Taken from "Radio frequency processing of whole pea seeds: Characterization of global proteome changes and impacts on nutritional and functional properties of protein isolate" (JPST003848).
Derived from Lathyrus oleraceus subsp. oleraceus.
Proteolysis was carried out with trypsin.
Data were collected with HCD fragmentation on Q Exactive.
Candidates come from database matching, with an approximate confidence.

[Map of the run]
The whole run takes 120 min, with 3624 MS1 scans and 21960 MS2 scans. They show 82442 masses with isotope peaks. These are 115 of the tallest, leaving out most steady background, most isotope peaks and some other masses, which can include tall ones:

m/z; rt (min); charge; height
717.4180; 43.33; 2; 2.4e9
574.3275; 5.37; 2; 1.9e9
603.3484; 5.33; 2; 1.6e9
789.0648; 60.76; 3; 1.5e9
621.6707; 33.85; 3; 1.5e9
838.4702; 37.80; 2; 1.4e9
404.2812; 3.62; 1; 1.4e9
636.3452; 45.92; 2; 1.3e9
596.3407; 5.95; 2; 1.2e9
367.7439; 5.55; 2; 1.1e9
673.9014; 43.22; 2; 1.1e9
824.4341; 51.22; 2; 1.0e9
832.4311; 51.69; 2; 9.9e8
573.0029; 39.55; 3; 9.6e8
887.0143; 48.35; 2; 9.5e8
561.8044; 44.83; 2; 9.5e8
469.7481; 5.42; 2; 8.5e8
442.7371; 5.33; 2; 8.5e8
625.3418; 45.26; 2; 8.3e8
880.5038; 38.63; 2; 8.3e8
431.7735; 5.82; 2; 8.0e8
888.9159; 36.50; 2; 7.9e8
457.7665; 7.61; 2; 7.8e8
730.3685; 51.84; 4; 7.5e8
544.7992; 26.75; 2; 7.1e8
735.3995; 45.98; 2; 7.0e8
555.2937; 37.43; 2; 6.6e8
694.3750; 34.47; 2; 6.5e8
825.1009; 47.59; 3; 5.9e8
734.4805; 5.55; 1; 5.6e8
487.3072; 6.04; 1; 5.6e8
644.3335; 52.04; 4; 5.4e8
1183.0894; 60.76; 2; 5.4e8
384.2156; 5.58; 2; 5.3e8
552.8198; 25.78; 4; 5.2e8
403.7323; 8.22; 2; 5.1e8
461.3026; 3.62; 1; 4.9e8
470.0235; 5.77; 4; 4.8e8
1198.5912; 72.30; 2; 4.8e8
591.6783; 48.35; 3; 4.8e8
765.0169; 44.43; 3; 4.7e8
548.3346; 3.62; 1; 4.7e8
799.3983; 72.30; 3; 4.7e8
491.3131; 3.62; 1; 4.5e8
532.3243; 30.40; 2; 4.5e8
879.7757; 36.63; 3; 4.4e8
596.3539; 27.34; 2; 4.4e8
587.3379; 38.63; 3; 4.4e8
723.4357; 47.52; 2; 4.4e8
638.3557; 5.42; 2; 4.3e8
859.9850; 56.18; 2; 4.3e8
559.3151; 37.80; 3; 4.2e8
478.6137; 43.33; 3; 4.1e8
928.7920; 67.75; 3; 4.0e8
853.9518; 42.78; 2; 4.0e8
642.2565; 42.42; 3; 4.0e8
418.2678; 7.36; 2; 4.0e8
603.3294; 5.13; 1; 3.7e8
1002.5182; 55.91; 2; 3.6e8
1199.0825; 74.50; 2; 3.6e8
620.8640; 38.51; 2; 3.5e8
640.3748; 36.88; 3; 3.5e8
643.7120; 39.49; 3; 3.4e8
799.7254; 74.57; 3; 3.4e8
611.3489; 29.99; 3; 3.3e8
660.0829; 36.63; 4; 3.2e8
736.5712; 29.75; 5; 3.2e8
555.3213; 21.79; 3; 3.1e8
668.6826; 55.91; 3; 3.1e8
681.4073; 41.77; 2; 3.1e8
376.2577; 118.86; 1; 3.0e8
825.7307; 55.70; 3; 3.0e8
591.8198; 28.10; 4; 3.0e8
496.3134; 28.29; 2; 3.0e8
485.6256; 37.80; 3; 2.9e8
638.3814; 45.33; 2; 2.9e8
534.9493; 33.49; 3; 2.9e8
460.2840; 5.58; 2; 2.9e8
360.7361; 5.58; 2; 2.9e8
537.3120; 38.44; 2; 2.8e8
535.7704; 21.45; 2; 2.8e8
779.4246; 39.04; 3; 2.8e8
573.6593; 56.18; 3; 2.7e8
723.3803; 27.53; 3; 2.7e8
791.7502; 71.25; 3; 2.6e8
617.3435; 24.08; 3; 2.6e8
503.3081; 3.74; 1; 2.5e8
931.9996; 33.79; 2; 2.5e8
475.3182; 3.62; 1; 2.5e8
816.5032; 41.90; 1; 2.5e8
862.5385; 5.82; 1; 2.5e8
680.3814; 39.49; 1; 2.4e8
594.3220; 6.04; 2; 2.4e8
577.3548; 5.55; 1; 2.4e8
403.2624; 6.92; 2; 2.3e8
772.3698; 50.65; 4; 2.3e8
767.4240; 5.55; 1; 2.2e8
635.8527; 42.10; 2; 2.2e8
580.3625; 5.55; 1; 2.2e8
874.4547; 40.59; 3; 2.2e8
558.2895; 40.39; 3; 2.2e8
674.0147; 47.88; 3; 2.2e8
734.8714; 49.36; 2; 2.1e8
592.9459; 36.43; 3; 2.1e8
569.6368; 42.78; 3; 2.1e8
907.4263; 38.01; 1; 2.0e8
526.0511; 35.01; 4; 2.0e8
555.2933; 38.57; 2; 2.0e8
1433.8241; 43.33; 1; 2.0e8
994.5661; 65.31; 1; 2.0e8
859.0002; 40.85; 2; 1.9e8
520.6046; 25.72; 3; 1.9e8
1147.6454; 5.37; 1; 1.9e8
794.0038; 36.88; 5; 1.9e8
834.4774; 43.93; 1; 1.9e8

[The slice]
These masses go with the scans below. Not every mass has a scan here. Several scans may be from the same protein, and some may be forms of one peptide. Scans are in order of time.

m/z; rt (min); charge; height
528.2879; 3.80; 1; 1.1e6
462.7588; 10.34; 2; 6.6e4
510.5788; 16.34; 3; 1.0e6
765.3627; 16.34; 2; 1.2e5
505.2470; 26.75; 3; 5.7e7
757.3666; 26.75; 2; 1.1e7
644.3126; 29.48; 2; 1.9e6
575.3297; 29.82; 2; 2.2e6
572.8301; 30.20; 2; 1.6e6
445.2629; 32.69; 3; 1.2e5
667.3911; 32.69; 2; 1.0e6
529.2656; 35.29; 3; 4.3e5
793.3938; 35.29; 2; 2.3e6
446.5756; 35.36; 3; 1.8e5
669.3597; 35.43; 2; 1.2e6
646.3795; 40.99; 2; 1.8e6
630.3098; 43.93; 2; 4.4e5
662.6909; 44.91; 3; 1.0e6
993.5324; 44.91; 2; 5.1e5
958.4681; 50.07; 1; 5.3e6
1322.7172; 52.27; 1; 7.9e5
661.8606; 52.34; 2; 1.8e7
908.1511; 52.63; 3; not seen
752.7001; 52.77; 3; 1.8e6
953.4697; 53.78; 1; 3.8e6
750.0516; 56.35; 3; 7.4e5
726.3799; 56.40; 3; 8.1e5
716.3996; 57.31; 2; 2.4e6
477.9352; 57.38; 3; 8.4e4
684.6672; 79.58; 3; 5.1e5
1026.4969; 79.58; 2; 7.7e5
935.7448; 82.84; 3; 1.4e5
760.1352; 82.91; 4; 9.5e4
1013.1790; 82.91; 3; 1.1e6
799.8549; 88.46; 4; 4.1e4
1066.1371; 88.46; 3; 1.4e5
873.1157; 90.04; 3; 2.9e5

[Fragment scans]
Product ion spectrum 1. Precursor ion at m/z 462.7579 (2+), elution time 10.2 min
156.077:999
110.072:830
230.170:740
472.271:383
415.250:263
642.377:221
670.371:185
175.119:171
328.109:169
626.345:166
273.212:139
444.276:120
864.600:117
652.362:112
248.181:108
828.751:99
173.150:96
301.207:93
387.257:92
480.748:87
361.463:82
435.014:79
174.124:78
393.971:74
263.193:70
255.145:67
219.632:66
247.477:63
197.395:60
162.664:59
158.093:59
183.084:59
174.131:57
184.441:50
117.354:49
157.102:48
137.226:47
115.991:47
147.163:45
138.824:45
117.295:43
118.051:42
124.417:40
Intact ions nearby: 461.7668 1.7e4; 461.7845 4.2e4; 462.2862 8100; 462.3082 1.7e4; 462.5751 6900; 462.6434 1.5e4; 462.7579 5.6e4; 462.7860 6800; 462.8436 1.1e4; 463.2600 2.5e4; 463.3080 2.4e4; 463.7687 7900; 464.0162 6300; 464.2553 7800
Assignment: (tmt)-ANGPTVH
Reliability: 0.95
Source protein: Aldehyde dehydrogenase family 7 member A1 (P25795)
Matched peaks: 110.072 Imm-H, 156.077 y1, 230.170 whole tag, 255.145 y2, 273.212 a1, 301.207 b1, 387.257 a2, 415.250 b2, 444.276 a3, 472.271 b3, 642.377 a5, 652.362 b5-H2O, 670.371 b5

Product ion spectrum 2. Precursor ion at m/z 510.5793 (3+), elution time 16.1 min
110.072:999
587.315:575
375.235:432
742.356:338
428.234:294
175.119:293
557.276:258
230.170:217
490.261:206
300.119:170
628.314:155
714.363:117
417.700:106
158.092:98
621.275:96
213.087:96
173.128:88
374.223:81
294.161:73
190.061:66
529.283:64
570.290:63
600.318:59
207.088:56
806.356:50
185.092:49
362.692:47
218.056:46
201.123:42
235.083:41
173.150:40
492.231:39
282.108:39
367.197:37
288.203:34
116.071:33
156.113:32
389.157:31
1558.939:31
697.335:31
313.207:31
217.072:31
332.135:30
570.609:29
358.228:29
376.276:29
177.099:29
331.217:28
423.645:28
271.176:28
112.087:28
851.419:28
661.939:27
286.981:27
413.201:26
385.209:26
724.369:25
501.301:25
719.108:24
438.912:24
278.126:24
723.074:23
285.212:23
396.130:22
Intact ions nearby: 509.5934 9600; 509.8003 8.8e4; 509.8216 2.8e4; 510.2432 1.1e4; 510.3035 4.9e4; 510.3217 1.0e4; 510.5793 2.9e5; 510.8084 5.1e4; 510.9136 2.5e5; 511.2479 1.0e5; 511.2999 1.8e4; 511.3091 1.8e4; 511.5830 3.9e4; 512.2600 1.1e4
Assignment: (tmt)-M(ox)DEANHPDSIR
Reliability: 0.99
Source protein: Probable aquaporin TIP-type (KIW84_061473, A0A9D4W353)
Matched peaks: 110.072 Imm-H, 112.087 Imm-R-NH3, 158.092 y1-NH3, 173.128 internal SI-CO, 175.119 y1, 185.092 internal PD-CO, 201.123 internal SI, 213.087 internal PD, 230.170 whole tag, 271.176 y2-NH3, 282.108 internal PDS-H2O, 288.203 y2, 294.161 y5^2, 300.119 internal PDS, 362.692 y6^2, 375.235 y3, 413.201 internal PDSI, 428.234 b2-CH4SO, 490.261 y4, 492.231 b2, 557.276 b3-CH4SO, 570.290 y5-NH3, 587.315 y5, 621.275 b3, 628.314 b4-CH4SO, 724.369 y6, 742.356 b5-CH4SO, 806.356 b5

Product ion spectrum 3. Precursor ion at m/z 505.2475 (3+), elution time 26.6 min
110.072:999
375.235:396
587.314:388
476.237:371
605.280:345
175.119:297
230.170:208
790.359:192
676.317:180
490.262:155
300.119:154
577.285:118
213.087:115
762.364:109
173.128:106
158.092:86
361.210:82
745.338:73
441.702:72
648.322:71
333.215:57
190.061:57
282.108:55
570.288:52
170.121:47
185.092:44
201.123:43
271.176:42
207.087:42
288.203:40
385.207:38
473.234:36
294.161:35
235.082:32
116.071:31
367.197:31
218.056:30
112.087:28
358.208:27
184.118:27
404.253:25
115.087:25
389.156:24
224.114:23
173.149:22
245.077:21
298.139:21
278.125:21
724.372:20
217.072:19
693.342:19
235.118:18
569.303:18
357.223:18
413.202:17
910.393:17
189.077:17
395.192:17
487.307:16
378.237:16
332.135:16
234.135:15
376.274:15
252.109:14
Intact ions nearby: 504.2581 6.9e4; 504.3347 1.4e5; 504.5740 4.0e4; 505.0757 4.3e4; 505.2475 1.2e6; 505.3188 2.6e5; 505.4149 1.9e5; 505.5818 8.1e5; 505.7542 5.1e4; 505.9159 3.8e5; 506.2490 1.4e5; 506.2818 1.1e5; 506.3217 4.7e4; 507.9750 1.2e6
Compared with scan 2, this peptide measures about 16.00 Da lighter. Shared peaks include that scan's y1, y2, y3, y4, y5, y5^2 and y6. Shifted by that mass: scan 2's b2 to 476.237, b3 to 605.280, b5 to 790.359.
Assignment: (tmt)-MDEANHPDSIR
Reliability: 0.99
Source protein: Probable aquaporin TIP-type (KIW84_061473, A0A9D4W353)
Matched peaks: 110.072 Imm-H, 112.087 Imm-R-NH3, 158.092 y1-NH3, 173.128 internal SI-CO, 175.119 y1, 185.092 internal PD-CO, 201.123 internal SI, 213.087 internal PD, 224.114 internal NH-CO, 230.170 whole tag, 235.118 internal HP, 245.077 internal DE, 252.109 internal NH, 271.176 y2-NH3, 282.108 internal PDS-H2O, 288.203 y2, 294.161 y5^2, 300.119 internal PDS, 333.215 a1, 357.223 y3-H2O, 358.208 y3-NH3, 361.210 b1, 375.235 y3, 413.202 internal PDSI, 473.234 y4-NH3, 476.237 b2, 490.262 y4, 569.303 y5-H2O, 570.288 y5-NH3, 577.285 a3, 587.314 y5, 605.280 b3, 648.322 a4, 676.317 b4, 724.372 y6, 762.364 a5, 790.359 b5, 910.393 b6-NH3

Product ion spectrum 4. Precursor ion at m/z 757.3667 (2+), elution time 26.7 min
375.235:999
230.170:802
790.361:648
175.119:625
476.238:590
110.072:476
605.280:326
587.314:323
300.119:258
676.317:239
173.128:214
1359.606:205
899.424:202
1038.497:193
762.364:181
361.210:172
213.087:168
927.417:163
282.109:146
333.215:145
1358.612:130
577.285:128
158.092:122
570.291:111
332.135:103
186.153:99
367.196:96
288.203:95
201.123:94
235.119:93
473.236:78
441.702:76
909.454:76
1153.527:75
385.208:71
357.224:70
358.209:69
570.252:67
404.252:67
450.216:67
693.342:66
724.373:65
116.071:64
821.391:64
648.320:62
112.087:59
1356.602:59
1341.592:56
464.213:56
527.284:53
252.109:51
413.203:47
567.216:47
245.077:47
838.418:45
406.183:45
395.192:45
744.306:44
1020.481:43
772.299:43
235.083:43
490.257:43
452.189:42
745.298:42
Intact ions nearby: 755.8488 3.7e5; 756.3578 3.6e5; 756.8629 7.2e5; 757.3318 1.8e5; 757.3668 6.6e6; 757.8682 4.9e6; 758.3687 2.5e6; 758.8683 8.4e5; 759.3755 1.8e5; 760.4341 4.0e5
The same neutral mass as scan 3, at another charge and at about the same time. The peaks in common include that scan's b4, b5, y1, y2, y3, y4, y5 and y6.
Assignment: (tmt)-MDEANHPDSIR
Reliability: 0.99
Source protein: Probable aquaporin TIP-type (KIW84_061473, A0A9D4W353)
Matched peaks: 110.072 Imm-H, 112.087 Imm-R-NH3, 158.092 y1-NH3, 173.128 internal SI-CO, 175.119 y1, 201.123 internal SI, 213.087 internal PD, 230.170 whole tag, 235.119 internal HP, 245.077 internal DE, 252.109 internal NH, 282.109 internal PDS-H2O, 288.203 y2, 300.119 internal PDS, 333.215 a1, 357.224 y3-H2O, 358.209 y3-NH3, 361.210 b1, 375.235 y3, 413.203 internal PDSI, 452.189 internal EANH, 464.213 b6^2, 473.236 y4-NH3, 476.238 b2, 490.257 y4, 570.252 b8^2, 570.291 y5-NH3, 577.285 a3, 587.314 y5, 605.280 b3, 648.320 a4, 676.317 b4, 724.373 y6, 762.364 a5, 790.361 b5, 821.391 y7-NH3, 838.418 y7, 899.424 a6, 909.454 y8, 927.417 b6, 1020.481 y9-H2O, 1038.497 y9, 1153.527 y10

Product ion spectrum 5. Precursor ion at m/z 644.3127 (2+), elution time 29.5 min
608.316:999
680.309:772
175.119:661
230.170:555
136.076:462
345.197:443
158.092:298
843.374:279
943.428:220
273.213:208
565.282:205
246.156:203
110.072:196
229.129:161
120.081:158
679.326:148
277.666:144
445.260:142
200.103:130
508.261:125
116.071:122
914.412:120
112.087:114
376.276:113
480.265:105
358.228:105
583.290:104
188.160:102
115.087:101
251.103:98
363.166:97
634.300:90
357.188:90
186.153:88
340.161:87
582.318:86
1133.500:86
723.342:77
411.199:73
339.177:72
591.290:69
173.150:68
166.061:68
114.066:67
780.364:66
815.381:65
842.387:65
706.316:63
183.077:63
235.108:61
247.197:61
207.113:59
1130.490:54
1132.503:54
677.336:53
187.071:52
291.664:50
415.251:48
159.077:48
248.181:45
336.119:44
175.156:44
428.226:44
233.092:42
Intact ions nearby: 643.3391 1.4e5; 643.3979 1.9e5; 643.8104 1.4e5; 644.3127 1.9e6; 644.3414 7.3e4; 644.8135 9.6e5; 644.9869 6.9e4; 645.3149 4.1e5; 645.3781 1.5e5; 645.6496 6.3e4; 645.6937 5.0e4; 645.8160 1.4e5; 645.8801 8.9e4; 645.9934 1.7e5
Assignment: (tmt)-DYGN(deam)YAQAR
Reliability: 0.99
Source protein: Oleosin (KIW84_050867, A0A9D4WKG4)
Matched peaks: 112.087 Imm-R-NH3, 136.076 Imm-Y, 158.092 y1-NH3, 175.119 y1, 200.103 internal AQ, 207.113 internal YA-CO, 229.129 y2-NH3, 230.170 whole tag, 235.108 internal YA, 246.156 y2, 336.119 internal YGN(deam), 345.197 b1, 357.188 y3-NH3, 363.166 internal YAQ, 428.226 y4-NH3, 480.265 a2, 508.261 b2, 565.282 b3, 591.290 y5-NH3, 608.316 y5, 680.309 b4, 706.316 y6-NH3, 723.342 y6, 780.364 y7, 815.381 a5, 843.374 b5, 914.412 b6, 943.428 y8

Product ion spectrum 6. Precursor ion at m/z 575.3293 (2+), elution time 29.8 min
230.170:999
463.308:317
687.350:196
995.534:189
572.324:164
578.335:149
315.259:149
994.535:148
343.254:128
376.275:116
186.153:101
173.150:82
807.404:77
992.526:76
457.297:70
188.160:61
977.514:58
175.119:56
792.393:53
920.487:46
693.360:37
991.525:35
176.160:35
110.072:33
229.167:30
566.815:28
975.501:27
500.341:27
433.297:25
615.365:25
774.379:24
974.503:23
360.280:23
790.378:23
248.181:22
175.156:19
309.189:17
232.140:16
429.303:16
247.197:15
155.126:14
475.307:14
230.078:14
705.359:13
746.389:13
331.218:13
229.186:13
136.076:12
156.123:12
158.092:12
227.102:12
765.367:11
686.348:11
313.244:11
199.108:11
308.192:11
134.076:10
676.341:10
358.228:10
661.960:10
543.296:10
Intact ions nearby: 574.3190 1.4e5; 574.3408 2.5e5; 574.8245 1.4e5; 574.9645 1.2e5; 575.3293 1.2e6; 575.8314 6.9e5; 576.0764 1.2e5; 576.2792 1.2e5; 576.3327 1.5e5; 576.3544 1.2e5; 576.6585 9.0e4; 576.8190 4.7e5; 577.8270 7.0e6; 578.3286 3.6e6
Assignment: unidentified

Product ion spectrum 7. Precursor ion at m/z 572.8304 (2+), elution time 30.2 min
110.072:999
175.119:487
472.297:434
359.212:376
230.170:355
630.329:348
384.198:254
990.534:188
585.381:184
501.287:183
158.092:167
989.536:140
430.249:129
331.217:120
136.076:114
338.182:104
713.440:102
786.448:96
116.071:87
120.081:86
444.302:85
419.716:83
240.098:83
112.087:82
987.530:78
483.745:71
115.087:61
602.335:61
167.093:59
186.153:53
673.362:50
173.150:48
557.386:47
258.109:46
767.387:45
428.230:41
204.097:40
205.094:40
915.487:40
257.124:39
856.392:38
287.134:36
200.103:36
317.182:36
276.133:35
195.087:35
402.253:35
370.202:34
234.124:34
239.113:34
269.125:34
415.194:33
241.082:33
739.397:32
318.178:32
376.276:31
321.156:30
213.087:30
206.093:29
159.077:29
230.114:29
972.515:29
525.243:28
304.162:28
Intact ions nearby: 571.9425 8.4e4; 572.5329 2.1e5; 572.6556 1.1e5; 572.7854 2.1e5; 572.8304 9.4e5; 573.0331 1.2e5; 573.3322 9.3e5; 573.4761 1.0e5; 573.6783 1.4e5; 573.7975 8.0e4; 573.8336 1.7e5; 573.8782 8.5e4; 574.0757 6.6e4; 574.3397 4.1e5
Assignment: (tmt)-ELIQQER
Reliability: 0.99
Source protein: AAA+ ATPase domain-containing protein (KIW84_070795, A0A9D4VH48)
Matched peaks: 112.087 Imm-R-NH3, 158.092 y1-NH3, 175.119 y1, 230.170 whole tag, 287.134 y2-NH3, 304.162 y2, 331.217 a1, 359.212 b1, 415.194 y3-NH3, 444.302 a2, 472.297 b2, 557.386 a3, 585.381 b3, 673.362 y5, 713.440 b4, 786.448 y6
Looks chimeric with: (tmt)-EAAEHAQATGHVNFQEYR [z=4] - 338.182 y2, 430.249 b2, 501.287 b3, 630.329 b4, 767.387 b5, 856.392 y6

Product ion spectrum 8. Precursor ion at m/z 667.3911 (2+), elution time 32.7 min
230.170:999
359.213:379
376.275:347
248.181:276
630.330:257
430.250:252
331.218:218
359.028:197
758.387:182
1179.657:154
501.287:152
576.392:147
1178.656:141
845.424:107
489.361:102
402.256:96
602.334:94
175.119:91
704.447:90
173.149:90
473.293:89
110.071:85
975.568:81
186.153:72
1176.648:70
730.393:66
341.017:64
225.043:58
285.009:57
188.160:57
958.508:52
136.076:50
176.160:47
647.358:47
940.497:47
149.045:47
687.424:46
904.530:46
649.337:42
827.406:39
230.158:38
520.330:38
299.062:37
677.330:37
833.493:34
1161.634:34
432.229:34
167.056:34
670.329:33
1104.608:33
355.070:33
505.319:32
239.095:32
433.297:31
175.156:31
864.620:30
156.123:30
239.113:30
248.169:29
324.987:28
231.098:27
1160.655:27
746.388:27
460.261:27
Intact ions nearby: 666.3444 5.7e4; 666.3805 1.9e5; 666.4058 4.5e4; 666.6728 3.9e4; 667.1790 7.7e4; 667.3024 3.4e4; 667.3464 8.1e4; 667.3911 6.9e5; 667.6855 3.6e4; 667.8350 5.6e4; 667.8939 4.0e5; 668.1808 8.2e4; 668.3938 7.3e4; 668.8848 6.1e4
Assignment: (tmt)-EAAEQSLK(tmt)
Reliability: 0.99
Source protein: Growth-regulating factor 12 (KIW84_023781, A0A9D4YDV1)
Matched peaks: 230.170 whole tag, 331.218 a1, 359.213 b1, 376.275 y1, 402.256 a2, 430.250 b2, 473.293 a3, 489.361 y2, 501.287 b3, 576.392 y3, 602.334 a4, 630.330 b4, 687.424 y4-NH3, 704.447 y4, 730.393 a5, 758.387 b5, 827.406 b6-H2O, 833.493 y5, 845.424 b6, 904.530 y6, 940.497 b7-H2O, 958.508 b7, 975.568 y7

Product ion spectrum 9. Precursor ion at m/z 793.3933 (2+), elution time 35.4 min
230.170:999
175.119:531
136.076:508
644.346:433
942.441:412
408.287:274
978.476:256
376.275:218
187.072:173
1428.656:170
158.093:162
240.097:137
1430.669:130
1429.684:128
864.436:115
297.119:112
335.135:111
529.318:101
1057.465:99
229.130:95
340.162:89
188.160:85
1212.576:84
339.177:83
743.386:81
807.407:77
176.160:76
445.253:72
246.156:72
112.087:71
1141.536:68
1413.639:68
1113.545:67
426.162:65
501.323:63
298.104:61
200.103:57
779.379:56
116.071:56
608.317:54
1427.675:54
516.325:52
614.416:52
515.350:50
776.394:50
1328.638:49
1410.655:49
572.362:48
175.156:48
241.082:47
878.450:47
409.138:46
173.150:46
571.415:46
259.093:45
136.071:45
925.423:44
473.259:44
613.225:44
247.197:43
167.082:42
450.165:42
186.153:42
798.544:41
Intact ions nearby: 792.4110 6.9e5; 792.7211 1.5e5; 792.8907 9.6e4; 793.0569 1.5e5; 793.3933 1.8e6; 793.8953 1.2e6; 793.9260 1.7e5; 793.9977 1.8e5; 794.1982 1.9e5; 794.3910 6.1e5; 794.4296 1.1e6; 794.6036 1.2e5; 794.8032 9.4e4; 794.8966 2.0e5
Against scan 5, the neutral mass is about 298.16 Da heavier. The peaks in common include that scan's y1, y2 and y5. Shifted by that mass: that scan's b4 to 978.476 (b6 here), b5 to 1141.536 (b7 here), b6 to 1212.576 (b8 here).
Assignment: (tmt)-AK(succ)DYGNYAQAR
Reliability: 0.90
Source protein: Oleosin (KIW84_050867, A0A9D4WKG4)
Matched peaks: 112.087 Imm-R-NH3, 136.076 Imm-Y, 158.093 y1-NH3, 175.119 y1, 200.103 internal AQ, 229.130 y2-NH3, 230.170 whole tag, 246.156 y2, 335.135 internal YGN, 445.253 y4, 450.165 internal DYGN, 501.323 a2, 529.318 b2, 608.317 y5, 644.346 b3, 779.379 y7, 807.407 b4, 864.436 b5, 925.423 y8-NH3, 942.441 y8, 978.476 b6, 1057.465 y9, 1113.545 a7, 1141.536 b7, 1212.576 b8

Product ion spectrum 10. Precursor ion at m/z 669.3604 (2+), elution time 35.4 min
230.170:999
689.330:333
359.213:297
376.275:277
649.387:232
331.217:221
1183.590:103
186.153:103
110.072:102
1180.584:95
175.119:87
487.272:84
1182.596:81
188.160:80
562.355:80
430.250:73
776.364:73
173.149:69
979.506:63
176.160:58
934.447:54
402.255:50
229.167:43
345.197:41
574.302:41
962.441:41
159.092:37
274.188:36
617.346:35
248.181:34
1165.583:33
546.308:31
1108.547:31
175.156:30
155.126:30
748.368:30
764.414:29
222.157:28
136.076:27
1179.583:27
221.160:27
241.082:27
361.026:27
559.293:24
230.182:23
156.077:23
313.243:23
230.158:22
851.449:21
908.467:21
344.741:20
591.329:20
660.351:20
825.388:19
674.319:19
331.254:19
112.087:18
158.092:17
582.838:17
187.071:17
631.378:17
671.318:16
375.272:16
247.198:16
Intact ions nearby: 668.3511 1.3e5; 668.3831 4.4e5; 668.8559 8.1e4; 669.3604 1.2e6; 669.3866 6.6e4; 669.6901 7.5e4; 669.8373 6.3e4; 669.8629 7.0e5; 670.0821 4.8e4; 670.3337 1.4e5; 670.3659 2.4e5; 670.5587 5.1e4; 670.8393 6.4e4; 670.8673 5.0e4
Assignment: (tmt)-EAGSDSWK(tmt)
Reliability: 0.99
Source protein: Aldehyde dehydrogenase family 7 member A1 (P25795)
Matched peaks: 159.092 Imm-W, 230.170 whole tag, 331.217 a1, 359.213 b1, 376.275 y1, 402.255 a2, 430.250 b2, 487.272 b3, 546.308 a4, 562.355 y2, 574.302 b4, 631.378 y3-H2O, 649.387 y3, 660.351 precursor-H2O^2, 671.318 b5-H2O, 689.330 b5, 748.368 a6, 764.414 y4, 776.364 b6, 851.449 y5, 908.467 y6, 934.447 a7, 962.441 b7, 979.506 y7

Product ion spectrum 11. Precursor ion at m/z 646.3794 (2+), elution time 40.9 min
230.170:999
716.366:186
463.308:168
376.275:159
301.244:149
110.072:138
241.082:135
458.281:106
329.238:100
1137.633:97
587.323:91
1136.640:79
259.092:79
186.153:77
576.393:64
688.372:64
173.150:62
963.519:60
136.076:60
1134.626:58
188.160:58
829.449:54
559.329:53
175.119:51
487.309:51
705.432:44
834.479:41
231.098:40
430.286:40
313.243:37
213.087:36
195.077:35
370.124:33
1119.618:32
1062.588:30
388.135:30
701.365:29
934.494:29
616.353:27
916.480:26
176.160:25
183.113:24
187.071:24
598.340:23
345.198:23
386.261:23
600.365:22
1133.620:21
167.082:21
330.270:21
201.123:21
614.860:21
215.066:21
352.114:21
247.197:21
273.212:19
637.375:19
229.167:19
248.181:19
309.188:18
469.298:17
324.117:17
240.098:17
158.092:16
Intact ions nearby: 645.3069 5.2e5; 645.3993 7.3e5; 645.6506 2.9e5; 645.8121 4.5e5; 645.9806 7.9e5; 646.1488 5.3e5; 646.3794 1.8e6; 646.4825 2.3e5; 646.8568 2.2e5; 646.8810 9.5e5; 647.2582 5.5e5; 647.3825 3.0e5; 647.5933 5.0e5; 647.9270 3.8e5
Assignment: (tmt)-VEEELSK(tmt)
Reliability: 0.99
Source protein: Growth-regulating factor 12 (KIW84_023781, A0A9D4YDV1)
Matched peaks: 230.170 whole tag, 301.244 a1, 329.238 b1, 370.124 internal EEE-H2O, 376.275 y1, 388.135 internal EEE, 430.286 a2, 458.281 b2, 463.308 y2, 559.329 a3, 576.393 y3, 587.323 b3, 637.375 precursor-H2O^2, 688.372 a4, 705.432 y4, 716.366 b4, 829.449 b5, 834.479 y5, 916.480 b6, 963.519 y6

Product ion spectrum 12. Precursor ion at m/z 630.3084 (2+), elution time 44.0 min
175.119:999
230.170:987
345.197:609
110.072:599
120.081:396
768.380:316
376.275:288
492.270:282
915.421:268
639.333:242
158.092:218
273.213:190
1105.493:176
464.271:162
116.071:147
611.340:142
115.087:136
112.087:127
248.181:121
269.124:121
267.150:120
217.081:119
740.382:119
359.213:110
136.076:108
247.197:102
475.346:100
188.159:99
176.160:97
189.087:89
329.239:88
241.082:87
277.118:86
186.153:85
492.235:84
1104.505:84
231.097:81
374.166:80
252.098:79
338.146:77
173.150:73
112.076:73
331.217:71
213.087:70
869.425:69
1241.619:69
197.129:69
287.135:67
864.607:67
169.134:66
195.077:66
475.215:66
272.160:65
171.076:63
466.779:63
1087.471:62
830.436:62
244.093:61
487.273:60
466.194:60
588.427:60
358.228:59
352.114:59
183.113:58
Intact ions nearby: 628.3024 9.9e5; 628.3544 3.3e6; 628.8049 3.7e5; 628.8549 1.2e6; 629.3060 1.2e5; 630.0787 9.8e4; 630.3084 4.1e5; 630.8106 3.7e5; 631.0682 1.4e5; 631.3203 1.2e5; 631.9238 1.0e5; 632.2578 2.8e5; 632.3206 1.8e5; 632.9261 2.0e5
Assignment: (tmt)-DFFETSER
Reliability: 0.99
Source protein: 4-alpha-glucanotransferase (KIW84_032761, A0A9D4XZG1)
Matched peaks: 112.087 Imm-R-NH3, 120.081 Imm-F, 158.092 y1-NH3, 171.076 internal TS-H2O, 175.119 y1, 189.087 internal TS, 213.087 internal ET-H2O, 217.081 internal SE, 230.170 whole tag, 231.097 internal ET, 277.118 internal FE, 287.135 y2-NH3, 345.197 b1, 374.166 y3-NH3, 464.271 a2, 475.215 y4-NH3, 492.270 b2, 611.340 a3, 639.333 b3, 740.382 a4, 768.380 b4, 869.425 b5, 915.421 y7

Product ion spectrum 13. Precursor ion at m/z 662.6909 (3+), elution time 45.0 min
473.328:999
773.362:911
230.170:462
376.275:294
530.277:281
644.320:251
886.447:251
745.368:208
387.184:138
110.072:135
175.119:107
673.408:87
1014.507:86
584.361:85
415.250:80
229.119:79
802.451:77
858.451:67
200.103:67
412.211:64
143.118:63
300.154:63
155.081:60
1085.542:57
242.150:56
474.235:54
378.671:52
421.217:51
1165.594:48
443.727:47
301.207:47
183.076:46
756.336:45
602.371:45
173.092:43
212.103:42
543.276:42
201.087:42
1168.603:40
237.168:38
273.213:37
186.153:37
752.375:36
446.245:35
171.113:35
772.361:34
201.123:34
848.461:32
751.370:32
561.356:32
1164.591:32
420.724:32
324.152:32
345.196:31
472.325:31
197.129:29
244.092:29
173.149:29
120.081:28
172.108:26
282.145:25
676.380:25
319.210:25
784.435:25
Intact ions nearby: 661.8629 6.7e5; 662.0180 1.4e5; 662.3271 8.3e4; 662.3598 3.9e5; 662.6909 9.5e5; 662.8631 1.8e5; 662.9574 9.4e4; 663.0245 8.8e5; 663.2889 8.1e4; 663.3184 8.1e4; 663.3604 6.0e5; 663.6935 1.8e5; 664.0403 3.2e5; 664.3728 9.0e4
Assignment: (tmt)-ANDNEIQAVEAEPK(tmt)
Reliability: 0.99
Source protein: Tr-type G domain-containing protein (KIW84_070137, A0A9D4ZTZ6)
Matched peaks: 143.118 internal AV-CO, 171.113 internal AV, 172.108 internal QA-CO, 173.092 internal EA-CO, 183.076 internal EA-H2O, 200.103 internal QA, 201.087 internal EA, 201.123 internal VE-CO, 229.119 internal VE, 230.170 whole tag, 237.168 y2^2, 242.150 internal IQ, 244.092 internal NE, 273.213 a1, 282.145 internal AVE-H2O, 300.154 internal AVE, 301.207 b1, 376.275 y1, 415.250 b2, 473.328 y2, 530.277 b3, 584.361 y3-H2O, 602.371 y3, 644.320 b4, 673.408 y4, 745.368 a5, 756.336 b5-NH3, 773.362 b5, 784.435 y5-H2O, 802.451 y5, 858.451 a6, 886.447 b6, 1014.507 b7, 1085.542 b8

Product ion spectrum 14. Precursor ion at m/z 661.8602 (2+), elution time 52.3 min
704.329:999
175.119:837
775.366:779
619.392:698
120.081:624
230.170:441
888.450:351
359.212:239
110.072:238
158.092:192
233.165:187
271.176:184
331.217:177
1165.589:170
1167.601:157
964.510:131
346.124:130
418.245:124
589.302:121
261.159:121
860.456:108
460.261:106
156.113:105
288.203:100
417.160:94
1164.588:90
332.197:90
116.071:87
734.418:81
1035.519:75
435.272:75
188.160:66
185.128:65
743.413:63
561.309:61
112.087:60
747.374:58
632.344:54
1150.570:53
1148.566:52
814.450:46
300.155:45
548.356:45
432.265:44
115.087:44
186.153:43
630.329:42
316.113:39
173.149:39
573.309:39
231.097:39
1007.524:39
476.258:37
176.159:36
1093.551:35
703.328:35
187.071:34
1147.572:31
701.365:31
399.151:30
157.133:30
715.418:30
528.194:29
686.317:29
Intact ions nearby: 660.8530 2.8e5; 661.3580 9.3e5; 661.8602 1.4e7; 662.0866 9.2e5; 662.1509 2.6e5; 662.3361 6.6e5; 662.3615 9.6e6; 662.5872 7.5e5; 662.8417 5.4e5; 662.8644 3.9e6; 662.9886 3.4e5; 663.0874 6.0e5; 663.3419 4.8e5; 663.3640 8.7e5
Assignment: (tmt)-ETEDALFLR
Reliability: 0.99
Source protein: Heat shock 22 kDa protein, mitochondrial (HSP22, P46254)
Matched peaks: 112.087 Imm-R-NH3, 120.081 Imm-F, 157.133 internal AL-CO, 158.092 y1-NH3, 175.119 y1, 185.128 internal AL, 187.071 internal DA, 230.170 whole tag, 231.097 internal TE, 233.165 internal LF-CO, 261.159 internal LF, 271.176 y2-NH3, 288.203 y2, 300.155 internal DAL, 316.113 internal EDA, 331.217 a1, 332.197 internal ALF, 346.124 internal TED, 359.212 b1, 417.160 internal TEDA, 418.245 y3-NH3, 432.265 a2, 435.272 y3, 460.261 b2, 548.356 y4, 561.309 a3, 589.302 b3, 619.392 y5, 686.317 b4-H2O, 704.329 b4, 734.418 y6, 747.374 a5, 775.366 b5, 860.456 a6, 888.450 b6, 964.510 y8, 1007.524 a7, 1035.519 b7

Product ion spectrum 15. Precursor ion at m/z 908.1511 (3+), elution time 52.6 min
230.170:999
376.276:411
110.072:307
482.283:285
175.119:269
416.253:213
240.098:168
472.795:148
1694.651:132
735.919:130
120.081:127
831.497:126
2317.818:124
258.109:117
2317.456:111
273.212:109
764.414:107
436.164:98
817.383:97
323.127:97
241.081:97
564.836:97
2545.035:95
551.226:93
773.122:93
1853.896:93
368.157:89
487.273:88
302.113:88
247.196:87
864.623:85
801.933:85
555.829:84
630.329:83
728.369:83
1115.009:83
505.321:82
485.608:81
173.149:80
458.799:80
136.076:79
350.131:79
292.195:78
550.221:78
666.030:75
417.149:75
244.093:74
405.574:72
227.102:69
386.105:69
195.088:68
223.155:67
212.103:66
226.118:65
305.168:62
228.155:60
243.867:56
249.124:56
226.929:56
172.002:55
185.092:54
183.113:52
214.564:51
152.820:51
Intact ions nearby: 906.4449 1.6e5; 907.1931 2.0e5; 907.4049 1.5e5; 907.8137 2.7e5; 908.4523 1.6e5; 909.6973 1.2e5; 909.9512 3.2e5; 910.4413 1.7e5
Assignment: (tmt)-DK(tmt)EIPSVQDEEVEQMEK(tmt) isolated at M+2
Reliability: 0.90
Source protein: Tr-type G domain-containing protein (KIW84_070137, A0A9D4ZTZ6)
Matched peaks: 230.170 whole tag, 376.276 y1, 416.253 b3^2, 472.795 b4^2, 505.321 y2, 555.829 b6-H2O^2, 564.836 b6^2, 735.919 b9^2, 764.414 y4, 831.497 b3

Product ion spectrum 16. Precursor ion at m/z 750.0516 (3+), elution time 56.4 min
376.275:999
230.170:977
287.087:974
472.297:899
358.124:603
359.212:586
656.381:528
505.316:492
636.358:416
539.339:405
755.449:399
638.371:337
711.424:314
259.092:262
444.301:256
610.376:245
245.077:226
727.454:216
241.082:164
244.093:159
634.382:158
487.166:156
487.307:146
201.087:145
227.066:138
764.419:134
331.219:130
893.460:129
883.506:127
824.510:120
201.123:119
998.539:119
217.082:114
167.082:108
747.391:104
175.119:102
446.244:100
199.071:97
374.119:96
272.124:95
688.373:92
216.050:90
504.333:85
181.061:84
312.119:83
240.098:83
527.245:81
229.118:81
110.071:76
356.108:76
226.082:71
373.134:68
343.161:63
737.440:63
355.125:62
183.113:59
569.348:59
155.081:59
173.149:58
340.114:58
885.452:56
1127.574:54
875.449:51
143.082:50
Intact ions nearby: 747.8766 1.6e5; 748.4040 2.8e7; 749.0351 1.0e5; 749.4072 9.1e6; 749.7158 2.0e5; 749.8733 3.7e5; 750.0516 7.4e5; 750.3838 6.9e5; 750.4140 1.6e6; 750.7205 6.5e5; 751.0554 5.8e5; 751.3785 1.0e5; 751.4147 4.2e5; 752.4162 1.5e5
Assignment: (tmt)-EIPSVQDEEVEQMEK(tmt)
Reliability: 0.99
Source protein: Tr-type G domain-containing protein (KIW84_070137, A0A9D4ZTZ6)
Matched peaks: 201.123 internal EV-CO, 217.082 internal DE-CO, 227.066 internal DE-H2O, 229.118 internal EV, 230.170 whole tag, 241.082 internal EE-H2O, 244.093 internal QD, 245.077 internal DE, 259.092 internal EE, 331.219 a1, 343.161 internal VQD, 355.125 internal QDE-H2O, 356.108 internal DEE-H2O, 359.212 b1, 373.134 internal QDE, 374.119 internal DEE, 376.275 y1, 444.301 a2, 472.297 b2, 487.307 y2-H2O, 505.316 y2, 527.245 internal PSVQD, 569.348 b3, 636.358 y3, 638.371 b4-H2O, 656.381 b4, 727.454 a5, 737.440 b5-H2O, 747.391 y4-NH3, 755.449 b5, 764.419 y4, 875.449 y5-H2O, 883.506 b6, 893.460 y5, 998.539 b7, 1127.574 b8

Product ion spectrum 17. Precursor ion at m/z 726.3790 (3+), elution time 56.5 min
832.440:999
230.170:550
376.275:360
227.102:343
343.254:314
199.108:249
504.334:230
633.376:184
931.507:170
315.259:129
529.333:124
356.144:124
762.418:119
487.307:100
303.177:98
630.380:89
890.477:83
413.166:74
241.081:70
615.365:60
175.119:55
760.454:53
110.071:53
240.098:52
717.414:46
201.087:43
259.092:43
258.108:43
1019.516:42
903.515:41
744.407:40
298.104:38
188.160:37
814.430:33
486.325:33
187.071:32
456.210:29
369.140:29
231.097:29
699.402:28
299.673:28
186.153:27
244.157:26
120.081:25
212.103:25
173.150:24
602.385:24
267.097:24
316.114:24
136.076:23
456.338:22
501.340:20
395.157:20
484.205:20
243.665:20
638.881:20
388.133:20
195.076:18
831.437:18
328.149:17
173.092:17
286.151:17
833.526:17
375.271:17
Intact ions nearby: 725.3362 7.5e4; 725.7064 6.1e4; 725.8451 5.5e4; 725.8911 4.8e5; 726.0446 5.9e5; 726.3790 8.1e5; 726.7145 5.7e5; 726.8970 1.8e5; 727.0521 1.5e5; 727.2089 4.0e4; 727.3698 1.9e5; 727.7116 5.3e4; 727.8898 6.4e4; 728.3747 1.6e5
Assignment: (tmt)-LWTSDVPEEGAEEQK(tmt) isolated at M+1
Reliability: 0.99
Source protein: 14-3-3-like protein GF14-C, variant 2 (KIW84_015278, A0A9D5H0E7)
Matched peaks: 173.092 internal AE-CO, 187.071 internal EG, 199.108 internal PE-CO, 201.087 internal AE, 227.102 internal PE, 230.170 whole tag, 231.097 internal EE-CO, 240.098 internal EQ-H2O, 241.081 internal EE-H2O, 244.157 y2-NH3^2, 258.108 internal EQ, 259.092 internal EE, 298.104 internal EEG-H2O, 315.259 a1, 316.114 internal EEG, 343.254 b1, 356.144 internal PEE, 376.275 y1, 413.166 internal PEEG, 484.205 internal PEEGA, 486.325 y2-H2O, 487.307 y2-NH3, 501.340 a2, 504.334 y2, 529.333 b2, 602.385 a3, 615.365 y3-H2O, 630.380 b3, 633.376 y3, 699.402 b4-H2O, 717.414 b4, 744.407 y4-H2O, 762.418 y4, 814.430 b5-H2O, 832.440 b5, 890.477 y6, 903.515 a6, 931.507 b6, 1019.516 y7

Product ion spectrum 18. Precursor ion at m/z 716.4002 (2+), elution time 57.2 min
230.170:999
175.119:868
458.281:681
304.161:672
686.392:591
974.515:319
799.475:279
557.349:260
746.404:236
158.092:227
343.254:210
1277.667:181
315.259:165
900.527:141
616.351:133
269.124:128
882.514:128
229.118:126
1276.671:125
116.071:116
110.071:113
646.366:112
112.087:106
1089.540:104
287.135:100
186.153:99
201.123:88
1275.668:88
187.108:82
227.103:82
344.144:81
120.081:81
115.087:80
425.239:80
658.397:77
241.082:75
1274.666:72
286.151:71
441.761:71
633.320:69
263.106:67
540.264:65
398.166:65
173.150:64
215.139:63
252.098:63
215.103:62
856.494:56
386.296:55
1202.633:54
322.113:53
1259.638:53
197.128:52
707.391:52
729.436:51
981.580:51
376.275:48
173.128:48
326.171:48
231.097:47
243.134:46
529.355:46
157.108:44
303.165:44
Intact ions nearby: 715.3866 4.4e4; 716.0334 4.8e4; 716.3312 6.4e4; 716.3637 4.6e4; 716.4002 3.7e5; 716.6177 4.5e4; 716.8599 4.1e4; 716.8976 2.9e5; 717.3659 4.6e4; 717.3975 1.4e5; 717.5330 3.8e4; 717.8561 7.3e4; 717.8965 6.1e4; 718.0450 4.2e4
Assignment: (tmt)-LDVELTVEER
Reliability: 0.99
Source protein: Growth-regulating factor 12 (KIW84_023781, A0A9D4YDV1)
Matched peaks: 112.087 Imm-R-NH3, 157.108 y1-H2O, 158.092 y1-NH3, 173.128 internal TV-CO, 175.119 y1, 187.108 internal DV-CO, 197.128 internal LT-H2O, 201.123 internal TV, 215.103 internal DV, 215.139 internal LT, 229.118 internal VE, 230.170 whole tag, 243.134 internal EL, 286.151 y2-H2O, 287.135 y2-NH3, 304.161 y2, 315.259 a1, 343.254 b1, 344.144 internal DVE, 458.281 b2, 529.355 a3, 557.349 b3, 633.320 y5, 658.397 a4, 686.392 b4, 707.391 precursor-H2O^2, 746.404 y6, 799.475 b5, 882.514 b6-H2O, 900.527 b6, 974.515 y8, 981.580 b7-H2O, 1089.540 y9

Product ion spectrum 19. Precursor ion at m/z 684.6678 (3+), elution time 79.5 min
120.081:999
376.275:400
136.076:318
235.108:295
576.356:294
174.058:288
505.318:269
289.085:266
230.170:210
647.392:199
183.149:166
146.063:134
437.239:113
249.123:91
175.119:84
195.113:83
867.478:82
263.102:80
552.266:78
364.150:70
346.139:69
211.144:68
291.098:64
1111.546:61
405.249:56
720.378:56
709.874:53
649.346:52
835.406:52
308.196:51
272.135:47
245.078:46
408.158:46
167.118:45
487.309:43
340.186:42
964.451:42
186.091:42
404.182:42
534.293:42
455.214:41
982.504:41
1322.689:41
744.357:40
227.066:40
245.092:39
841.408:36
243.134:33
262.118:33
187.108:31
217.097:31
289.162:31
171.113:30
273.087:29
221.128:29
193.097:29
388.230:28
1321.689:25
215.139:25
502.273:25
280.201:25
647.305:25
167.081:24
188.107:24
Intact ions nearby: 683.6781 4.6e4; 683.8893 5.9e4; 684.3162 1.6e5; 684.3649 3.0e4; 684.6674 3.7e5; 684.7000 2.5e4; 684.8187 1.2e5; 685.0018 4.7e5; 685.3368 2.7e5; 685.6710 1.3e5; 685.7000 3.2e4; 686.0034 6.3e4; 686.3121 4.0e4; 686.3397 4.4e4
Assignment: (ac)-MDFTPPPIEDGYAAEK(tmt)
Reliability: 0.99
Source protein: Inosine-5'-monophosphate dehydrogenase (KIW84_032991, A0A9D4XX99)
Matched peaks: 120.081 Imm-F, 136.076 Imm-Y, 146.063 a1, 167.118 internal PP-CO, 174.058 b1, 183.149 internal PI-CO, 195.113 internal PP, 211.144 internal PI, 215.139 internal IE-CO, 221.128 internal FT-CO, 227.066 internal ED-H2O, 230.170 whole tag, 235.108 internal YA, 243.134 internal IE, 245.078 internal ED, 249.123 internal FT, 263.102 internal DF, 289.085 b2, 308.196 internal PPI, 340.186 internal PIE, 346.139 internal DFT-H2O, 364.150 internal DFT, 376.275 y1, 405.249 internal PPPI, 408.158 a3, 437.239 internal PPIE, 455.214 internal PIED, 487.309 y2-H2O, 505.318 y2, 534.293 internal PPPIE, 552.266 internal PPIED, 576.356 y3, 647.392 y4, 709.874 y11^2, 867.478 y6, 982.504 y7, 1111.546 y8, 1321.689 y10, 1322.689 y10 M+1

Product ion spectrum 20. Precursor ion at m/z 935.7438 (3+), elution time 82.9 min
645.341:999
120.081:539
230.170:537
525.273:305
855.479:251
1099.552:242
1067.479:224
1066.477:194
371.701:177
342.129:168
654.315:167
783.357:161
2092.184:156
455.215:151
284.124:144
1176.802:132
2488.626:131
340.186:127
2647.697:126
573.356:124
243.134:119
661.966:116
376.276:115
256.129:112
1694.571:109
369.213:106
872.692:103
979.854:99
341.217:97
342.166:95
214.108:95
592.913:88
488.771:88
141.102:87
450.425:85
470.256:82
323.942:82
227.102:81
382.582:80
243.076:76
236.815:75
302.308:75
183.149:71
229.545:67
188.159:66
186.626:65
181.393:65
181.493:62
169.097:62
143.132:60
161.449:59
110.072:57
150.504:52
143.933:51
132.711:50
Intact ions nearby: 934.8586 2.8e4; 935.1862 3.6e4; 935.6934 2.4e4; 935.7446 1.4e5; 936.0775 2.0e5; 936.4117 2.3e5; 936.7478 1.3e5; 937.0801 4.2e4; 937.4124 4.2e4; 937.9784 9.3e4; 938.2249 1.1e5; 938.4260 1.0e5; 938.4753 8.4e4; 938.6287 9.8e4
Assignment: [+229.1629]-VGSGDPLEDFC[+45.9877]ETNPADEEC[+45.9877]K[+229.1629]
Reliability: 0.90
Source protein: Glyceraldehyde-3-phosphate dehydrogenase B, chloroplastic (GAPB, P12859)
Matched peaks: 120.081 Imm-F, 230.170 whole tag, 284.124 internal PAD, 340.186 internal PLE, 376.276 y1, 455.215 internal DPLE, 525.273 y2, 645.341 b5, 654.315 y3, 783.357 y4, 855.479 b7, 1066.477 y7, 1067.479 y7 M+1, 1099.552 b9

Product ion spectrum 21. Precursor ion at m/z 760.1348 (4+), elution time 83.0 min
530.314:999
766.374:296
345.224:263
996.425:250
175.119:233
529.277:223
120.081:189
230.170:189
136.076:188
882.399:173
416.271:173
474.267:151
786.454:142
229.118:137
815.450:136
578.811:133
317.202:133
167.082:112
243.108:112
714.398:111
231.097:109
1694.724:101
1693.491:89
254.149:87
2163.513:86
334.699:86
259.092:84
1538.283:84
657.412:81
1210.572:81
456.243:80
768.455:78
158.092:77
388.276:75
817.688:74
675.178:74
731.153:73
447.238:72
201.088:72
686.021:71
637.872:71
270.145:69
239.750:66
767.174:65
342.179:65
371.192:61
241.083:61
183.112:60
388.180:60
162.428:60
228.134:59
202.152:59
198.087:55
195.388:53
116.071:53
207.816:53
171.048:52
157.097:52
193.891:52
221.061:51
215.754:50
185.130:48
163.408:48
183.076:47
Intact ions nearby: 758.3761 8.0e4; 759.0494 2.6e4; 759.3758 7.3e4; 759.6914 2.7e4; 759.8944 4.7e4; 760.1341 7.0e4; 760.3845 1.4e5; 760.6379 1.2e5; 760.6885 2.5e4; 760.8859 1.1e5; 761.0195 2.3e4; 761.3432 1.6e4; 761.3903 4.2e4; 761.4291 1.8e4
Assignment: (tmt)-SVNPSTNQVIASVTEATLDDYEEGLR
Reliability: 0.90
Source protein: Aldehyde dehydrogenase family 7 member A1 (P25795)
Matched peaks: 136.076 Imm-Y, 158.092 y1-NH3, 175.119 y1, 183.076 internal EA-H2O, 185.130 internal IA, 201.088 internal EA, 228.134 internal QV, 229.118 internal LD, 230.170 whole tag, 231.097 internal TE, 241.083 internal EE-H2O, 243.108 internal NQ, 259.092 internal EE, 317.202 b1, 342.179 internal NQV, 345.224 y3, 388.276 a2, 416.271 b2, 474.267 y4, 530.314 b3, 714.398 b5, 766.374 y6, 815.450 b6, 996.425 y8

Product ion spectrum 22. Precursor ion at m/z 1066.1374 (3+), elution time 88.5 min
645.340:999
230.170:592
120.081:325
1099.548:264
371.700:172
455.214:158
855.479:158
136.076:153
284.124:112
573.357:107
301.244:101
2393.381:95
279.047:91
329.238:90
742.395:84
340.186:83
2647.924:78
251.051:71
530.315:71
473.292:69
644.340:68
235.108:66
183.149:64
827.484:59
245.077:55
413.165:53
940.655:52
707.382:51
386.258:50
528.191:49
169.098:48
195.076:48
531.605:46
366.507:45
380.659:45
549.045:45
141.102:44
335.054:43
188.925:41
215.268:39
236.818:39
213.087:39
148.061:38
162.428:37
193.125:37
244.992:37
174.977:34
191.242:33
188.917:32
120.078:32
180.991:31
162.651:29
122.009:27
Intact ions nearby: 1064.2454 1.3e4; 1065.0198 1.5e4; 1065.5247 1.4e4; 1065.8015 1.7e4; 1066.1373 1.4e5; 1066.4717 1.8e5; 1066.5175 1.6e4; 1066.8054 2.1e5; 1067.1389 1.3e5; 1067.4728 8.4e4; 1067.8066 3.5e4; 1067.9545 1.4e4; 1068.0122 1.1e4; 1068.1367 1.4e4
Against scan 20, the neutral mass is about 391.18 Da heavier. Recurring here: that scan's b5, b7 and b9.
Assignment: [+229.1629]-VGSGDPLEDFC[+45.9877]ETNPADEEC[+45.9877]K[+229.1629]VYE
Reliability: 0.90
Source protein: Glyceraldehyde-3-phosphate dehydrogenase B, chloroplastic (GAPB, P12859)
Matched peaks: 120.081 Imm-F, 136.076 Imm-Y, 141.102 internal PA-CO, 148.061 y1, 169.098 internal PA, 213.087 internal DP, 230.170 whole tag, 245.077 internal ED, 251.051 internal C[+45.9877]E-CO, 279.047 internal C[+45.9877]E, 284.124 internal PAD, 301.244 a1, 329.238 b1, 340.186 internal PLE, 386.258 b2, 413.165 internal PADE, 455.214 internal DPLE, 473.292 b3, 530.315 b4, 645.340 b5, 742.395 b6, 827.484 a7, 855.479 b7, 1099.548 b9

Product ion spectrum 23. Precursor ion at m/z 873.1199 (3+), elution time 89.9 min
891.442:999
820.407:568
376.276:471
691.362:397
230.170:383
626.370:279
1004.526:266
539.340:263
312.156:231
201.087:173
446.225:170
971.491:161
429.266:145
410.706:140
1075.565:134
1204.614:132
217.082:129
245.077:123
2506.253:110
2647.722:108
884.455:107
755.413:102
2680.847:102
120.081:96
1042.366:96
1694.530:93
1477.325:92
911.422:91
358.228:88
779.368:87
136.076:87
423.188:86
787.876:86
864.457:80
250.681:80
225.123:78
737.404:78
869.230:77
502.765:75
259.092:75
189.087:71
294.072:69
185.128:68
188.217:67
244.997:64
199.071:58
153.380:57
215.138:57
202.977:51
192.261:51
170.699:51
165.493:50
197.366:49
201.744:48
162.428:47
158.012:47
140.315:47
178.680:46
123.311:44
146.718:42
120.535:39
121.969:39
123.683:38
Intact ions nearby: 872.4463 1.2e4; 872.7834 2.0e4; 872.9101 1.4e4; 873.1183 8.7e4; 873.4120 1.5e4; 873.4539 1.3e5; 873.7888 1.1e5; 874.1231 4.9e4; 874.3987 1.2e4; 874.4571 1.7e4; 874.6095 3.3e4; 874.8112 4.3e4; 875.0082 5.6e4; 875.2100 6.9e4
Assignment: (tmt)-QAFDEAIAELDTLSEESYK(tmt)
Reliability: 0.90
Source protein: Growth-regulating factor 12 (KIW84_023781, A0A9D4YDV1)
Matched peaks: 120.081 Imm-F, 136.076 Imm-Y, 185.128 internal AI, 189.087 internal DT-CO, 199.071 internal DT-H2O, 201.087 internal EA, 215.138 internal TL, 217.082 internal DT, 230.170 whole tag, 245.077 internal DE, 259.092 internal EE, 358.228 b1, 376.276 y1, 429.266 b2, 539.340 y2, 626.370 y3, 691.362 b4, 737.404 y4-H2O, 755.413 y4, 820.407 b5, 884.455 y5, 891.442 b6, 971.491 y6, 1004.526 b7, 1075.565 b8, 1204.614 b9

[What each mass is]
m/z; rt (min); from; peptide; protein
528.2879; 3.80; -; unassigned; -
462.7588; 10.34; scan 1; (tmt)-ANGPTVH; Aldehyde dehydrogenase family 7 member A1 (P25795)
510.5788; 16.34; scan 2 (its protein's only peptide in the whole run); (tmt)-M(ox)DEANHPDSIR; Probable aquaporin TIP-type (A0A9D4W353) (rests on one peptide)
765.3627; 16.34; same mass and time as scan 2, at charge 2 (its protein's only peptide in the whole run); (tmt)-M(ox)DEANHPDSIR; Probable aquaporin TIP-type (A0A9D4W353) (rests on one peptide)
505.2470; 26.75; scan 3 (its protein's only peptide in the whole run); (tmt)-MDEANHPDSIR; Probable aquaporin TIP-type (A0A9D4W353) (rests on one peptide)
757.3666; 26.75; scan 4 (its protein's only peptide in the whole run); (tmt)-MDEANHPDSIR; Probable aquaporin TIP-type (A0A9D4W353) (rests on one peptide)
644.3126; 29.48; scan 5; (tmt)-DYGN(deam)YAQAR; Oleosin (A0A9D4WKG4)
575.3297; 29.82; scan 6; unassigned; -
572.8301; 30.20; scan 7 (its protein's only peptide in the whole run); (tmt)-ELIQQER; AAA+ ATPase domain-containing protein (A0A9D4VH48) (rests on one peptide)
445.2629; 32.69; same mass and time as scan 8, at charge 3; (tmt)-EAAEQSLK(tmt); Growth-regulating factor 12 (A0A9D4YDV1)
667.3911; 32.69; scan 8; (tmt)-EAAEQSLK(tmt); Growth-regulating factor 12 (A0A9D4YDV1)
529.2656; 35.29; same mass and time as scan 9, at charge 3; (tmt)-AK(succ)DYGNYAQAR; Oleosin (A0A9D4WKG4)
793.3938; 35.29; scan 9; (tmt)-AK(succ)DYGNYAQAR; Oleosin (A0A9D4WKG4)
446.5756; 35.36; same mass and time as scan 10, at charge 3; (tmt)-EAGSDSWK(tmt); Aldehyde dehydrogenase family 7 member A1 (P25795)
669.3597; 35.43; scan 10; (tmt)-EAGSDSWK(tmt); Aldehyde dehydrogenase family 7 member A1 (P25795)
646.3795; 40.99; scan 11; (tmt)-VEEELSK(tmt); Growth-regulating factor 12 (A0A9D4YDV1)
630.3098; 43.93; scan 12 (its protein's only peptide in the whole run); (tmt)-DFFETSER; 4-alpha-glucanotransferase (A0A9D4XZG1) (rests on one peptide)
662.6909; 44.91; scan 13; (tmt)-ANDNEIQAVEAEPK(tmt); Tr-type G domain-containing protein (A0A9D4ZTZ6)
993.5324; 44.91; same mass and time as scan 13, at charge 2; (tmt)-ANDNEIQAVEAEPK(tmt); Tr-type G domain-containing protein (A0A9D4ZTZ6)
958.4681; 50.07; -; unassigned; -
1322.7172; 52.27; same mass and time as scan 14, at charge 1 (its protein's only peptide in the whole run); (tmt)-ETEDALFLR; HSP22 (rests on one peptide)
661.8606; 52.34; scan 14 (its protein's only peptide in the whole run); (tmt)-ETEDALFLR; HSP22 (rests on one peptide)
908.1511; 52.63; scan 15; (tmt)-DK(tmt)EIPSVQDEEVEQMEK(tmt) isolated at M+2; Tr-type G domain-containing protein (A0A9D4ZTZ6)
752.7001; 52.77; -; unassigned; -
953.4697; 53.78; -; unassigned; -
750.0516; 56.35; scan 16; (tmt)-EIPSVQDEEVEQMEK(tmt); Tr-type G domain-containing protein (A0A9D4ZTZ6)
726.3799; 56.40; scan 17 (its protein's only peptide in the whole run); (tmt)-LWTSDVPEEGAEEQK(tmt) isolated at M+1; 14-3-3-like protein GF14-C, variant 2 (A0A9D5H0E7) (rests on one peptide)
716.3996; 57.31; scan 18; (tmt)-LDVELTVEER; Growth-regulating factor 12 (A0A9D4YDV1)
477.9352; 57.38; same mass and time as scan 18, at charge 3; (tmt)-LDVELTVEER; Growth-regulating factor 12 (A0A9D4YDV1)
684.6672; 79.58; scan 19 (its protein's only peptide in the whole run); (ac)-MDFTPPPIEDGYAAEK(tmt); Inosine-5'-monophosphate dehydrogenase (A0A9D4XX99) (rests on one peptide)
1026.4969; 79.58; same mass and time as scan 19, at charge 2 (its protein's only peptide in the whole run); (ac)-MDFTPPPIEDGYAAEK(tmt); Inosine-5'-monophosphate dehydrogenase (A0A9D4XX99) (rests on one peptide)
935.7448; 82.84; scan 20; [+229.1629]-VGSGDPLEDFC[+45.9877]ETNPADEEC[+45.9877]K[+229.1629]; GAPB
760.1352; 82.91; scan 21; (tmt)-SVNPSTNQVIASVTEATLDDYEEGLR; Aldehyde dehydrogenase family 7 member A1 (P25795)
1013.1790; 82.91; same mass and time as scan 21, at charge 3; (tmt)-SVNPSTNQVIASVTEATLDDYEEGLR; Aldehyde dehydrogenase family 7 member A1 (P25795)
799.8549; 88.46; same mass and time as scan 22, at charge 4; [+229.1629]-VGSGDPLEDFC[+45.9877]ETNPADEEC[+45.9877]K[+229.1629]VYE; GAPB
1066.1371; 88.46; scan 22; [+229.1629]-VGSGDPLEDFC[+45.9877]ETNPADEEC[+45.9877]K[+229.1629]VYE; GAPB
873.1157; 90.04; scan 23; (tmt)-QAFDEAIAELDTLSEESYK(tmt); Growth-regulating factor 12 (A0A9D4YDV1)

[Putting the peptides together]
- Scans 1, 10 and 21: 3 peptides of Aldehyde dehydrogenase family 7 member A1 (P25795). These scans cover residues 31-63 and 476-483 of its 508 residues.
- Scans 5 and 9: 2 peptides of Oleosin (KIW84_050867, A0A9D4WKG4). These scans cover residues 139-149 of its 158 residues.
- Scans 8, 11, 18 and 23: 4 peptides of Growth-regulating factor 12 (KIW84_023781, A0A9D4YDV1). These scans cover residues 36-45, 92-98, 146-153 and 200-218 of its 259 residues.
- Scans 13, 15 and 16: 3 peptides of Tr-type G domain-containing protein (KIW84_070137, A0A9D4ZTZ6). These scans cover residues 56-69 and 72-88 of its 514 residues.
- Scans 20 and 22: 2 peptides of Glyceraldehyde-3-phosphate dehydrogenase B, chloroplastic (GAPB, P12859). These scans cover residues 428-451 of its 451 residues.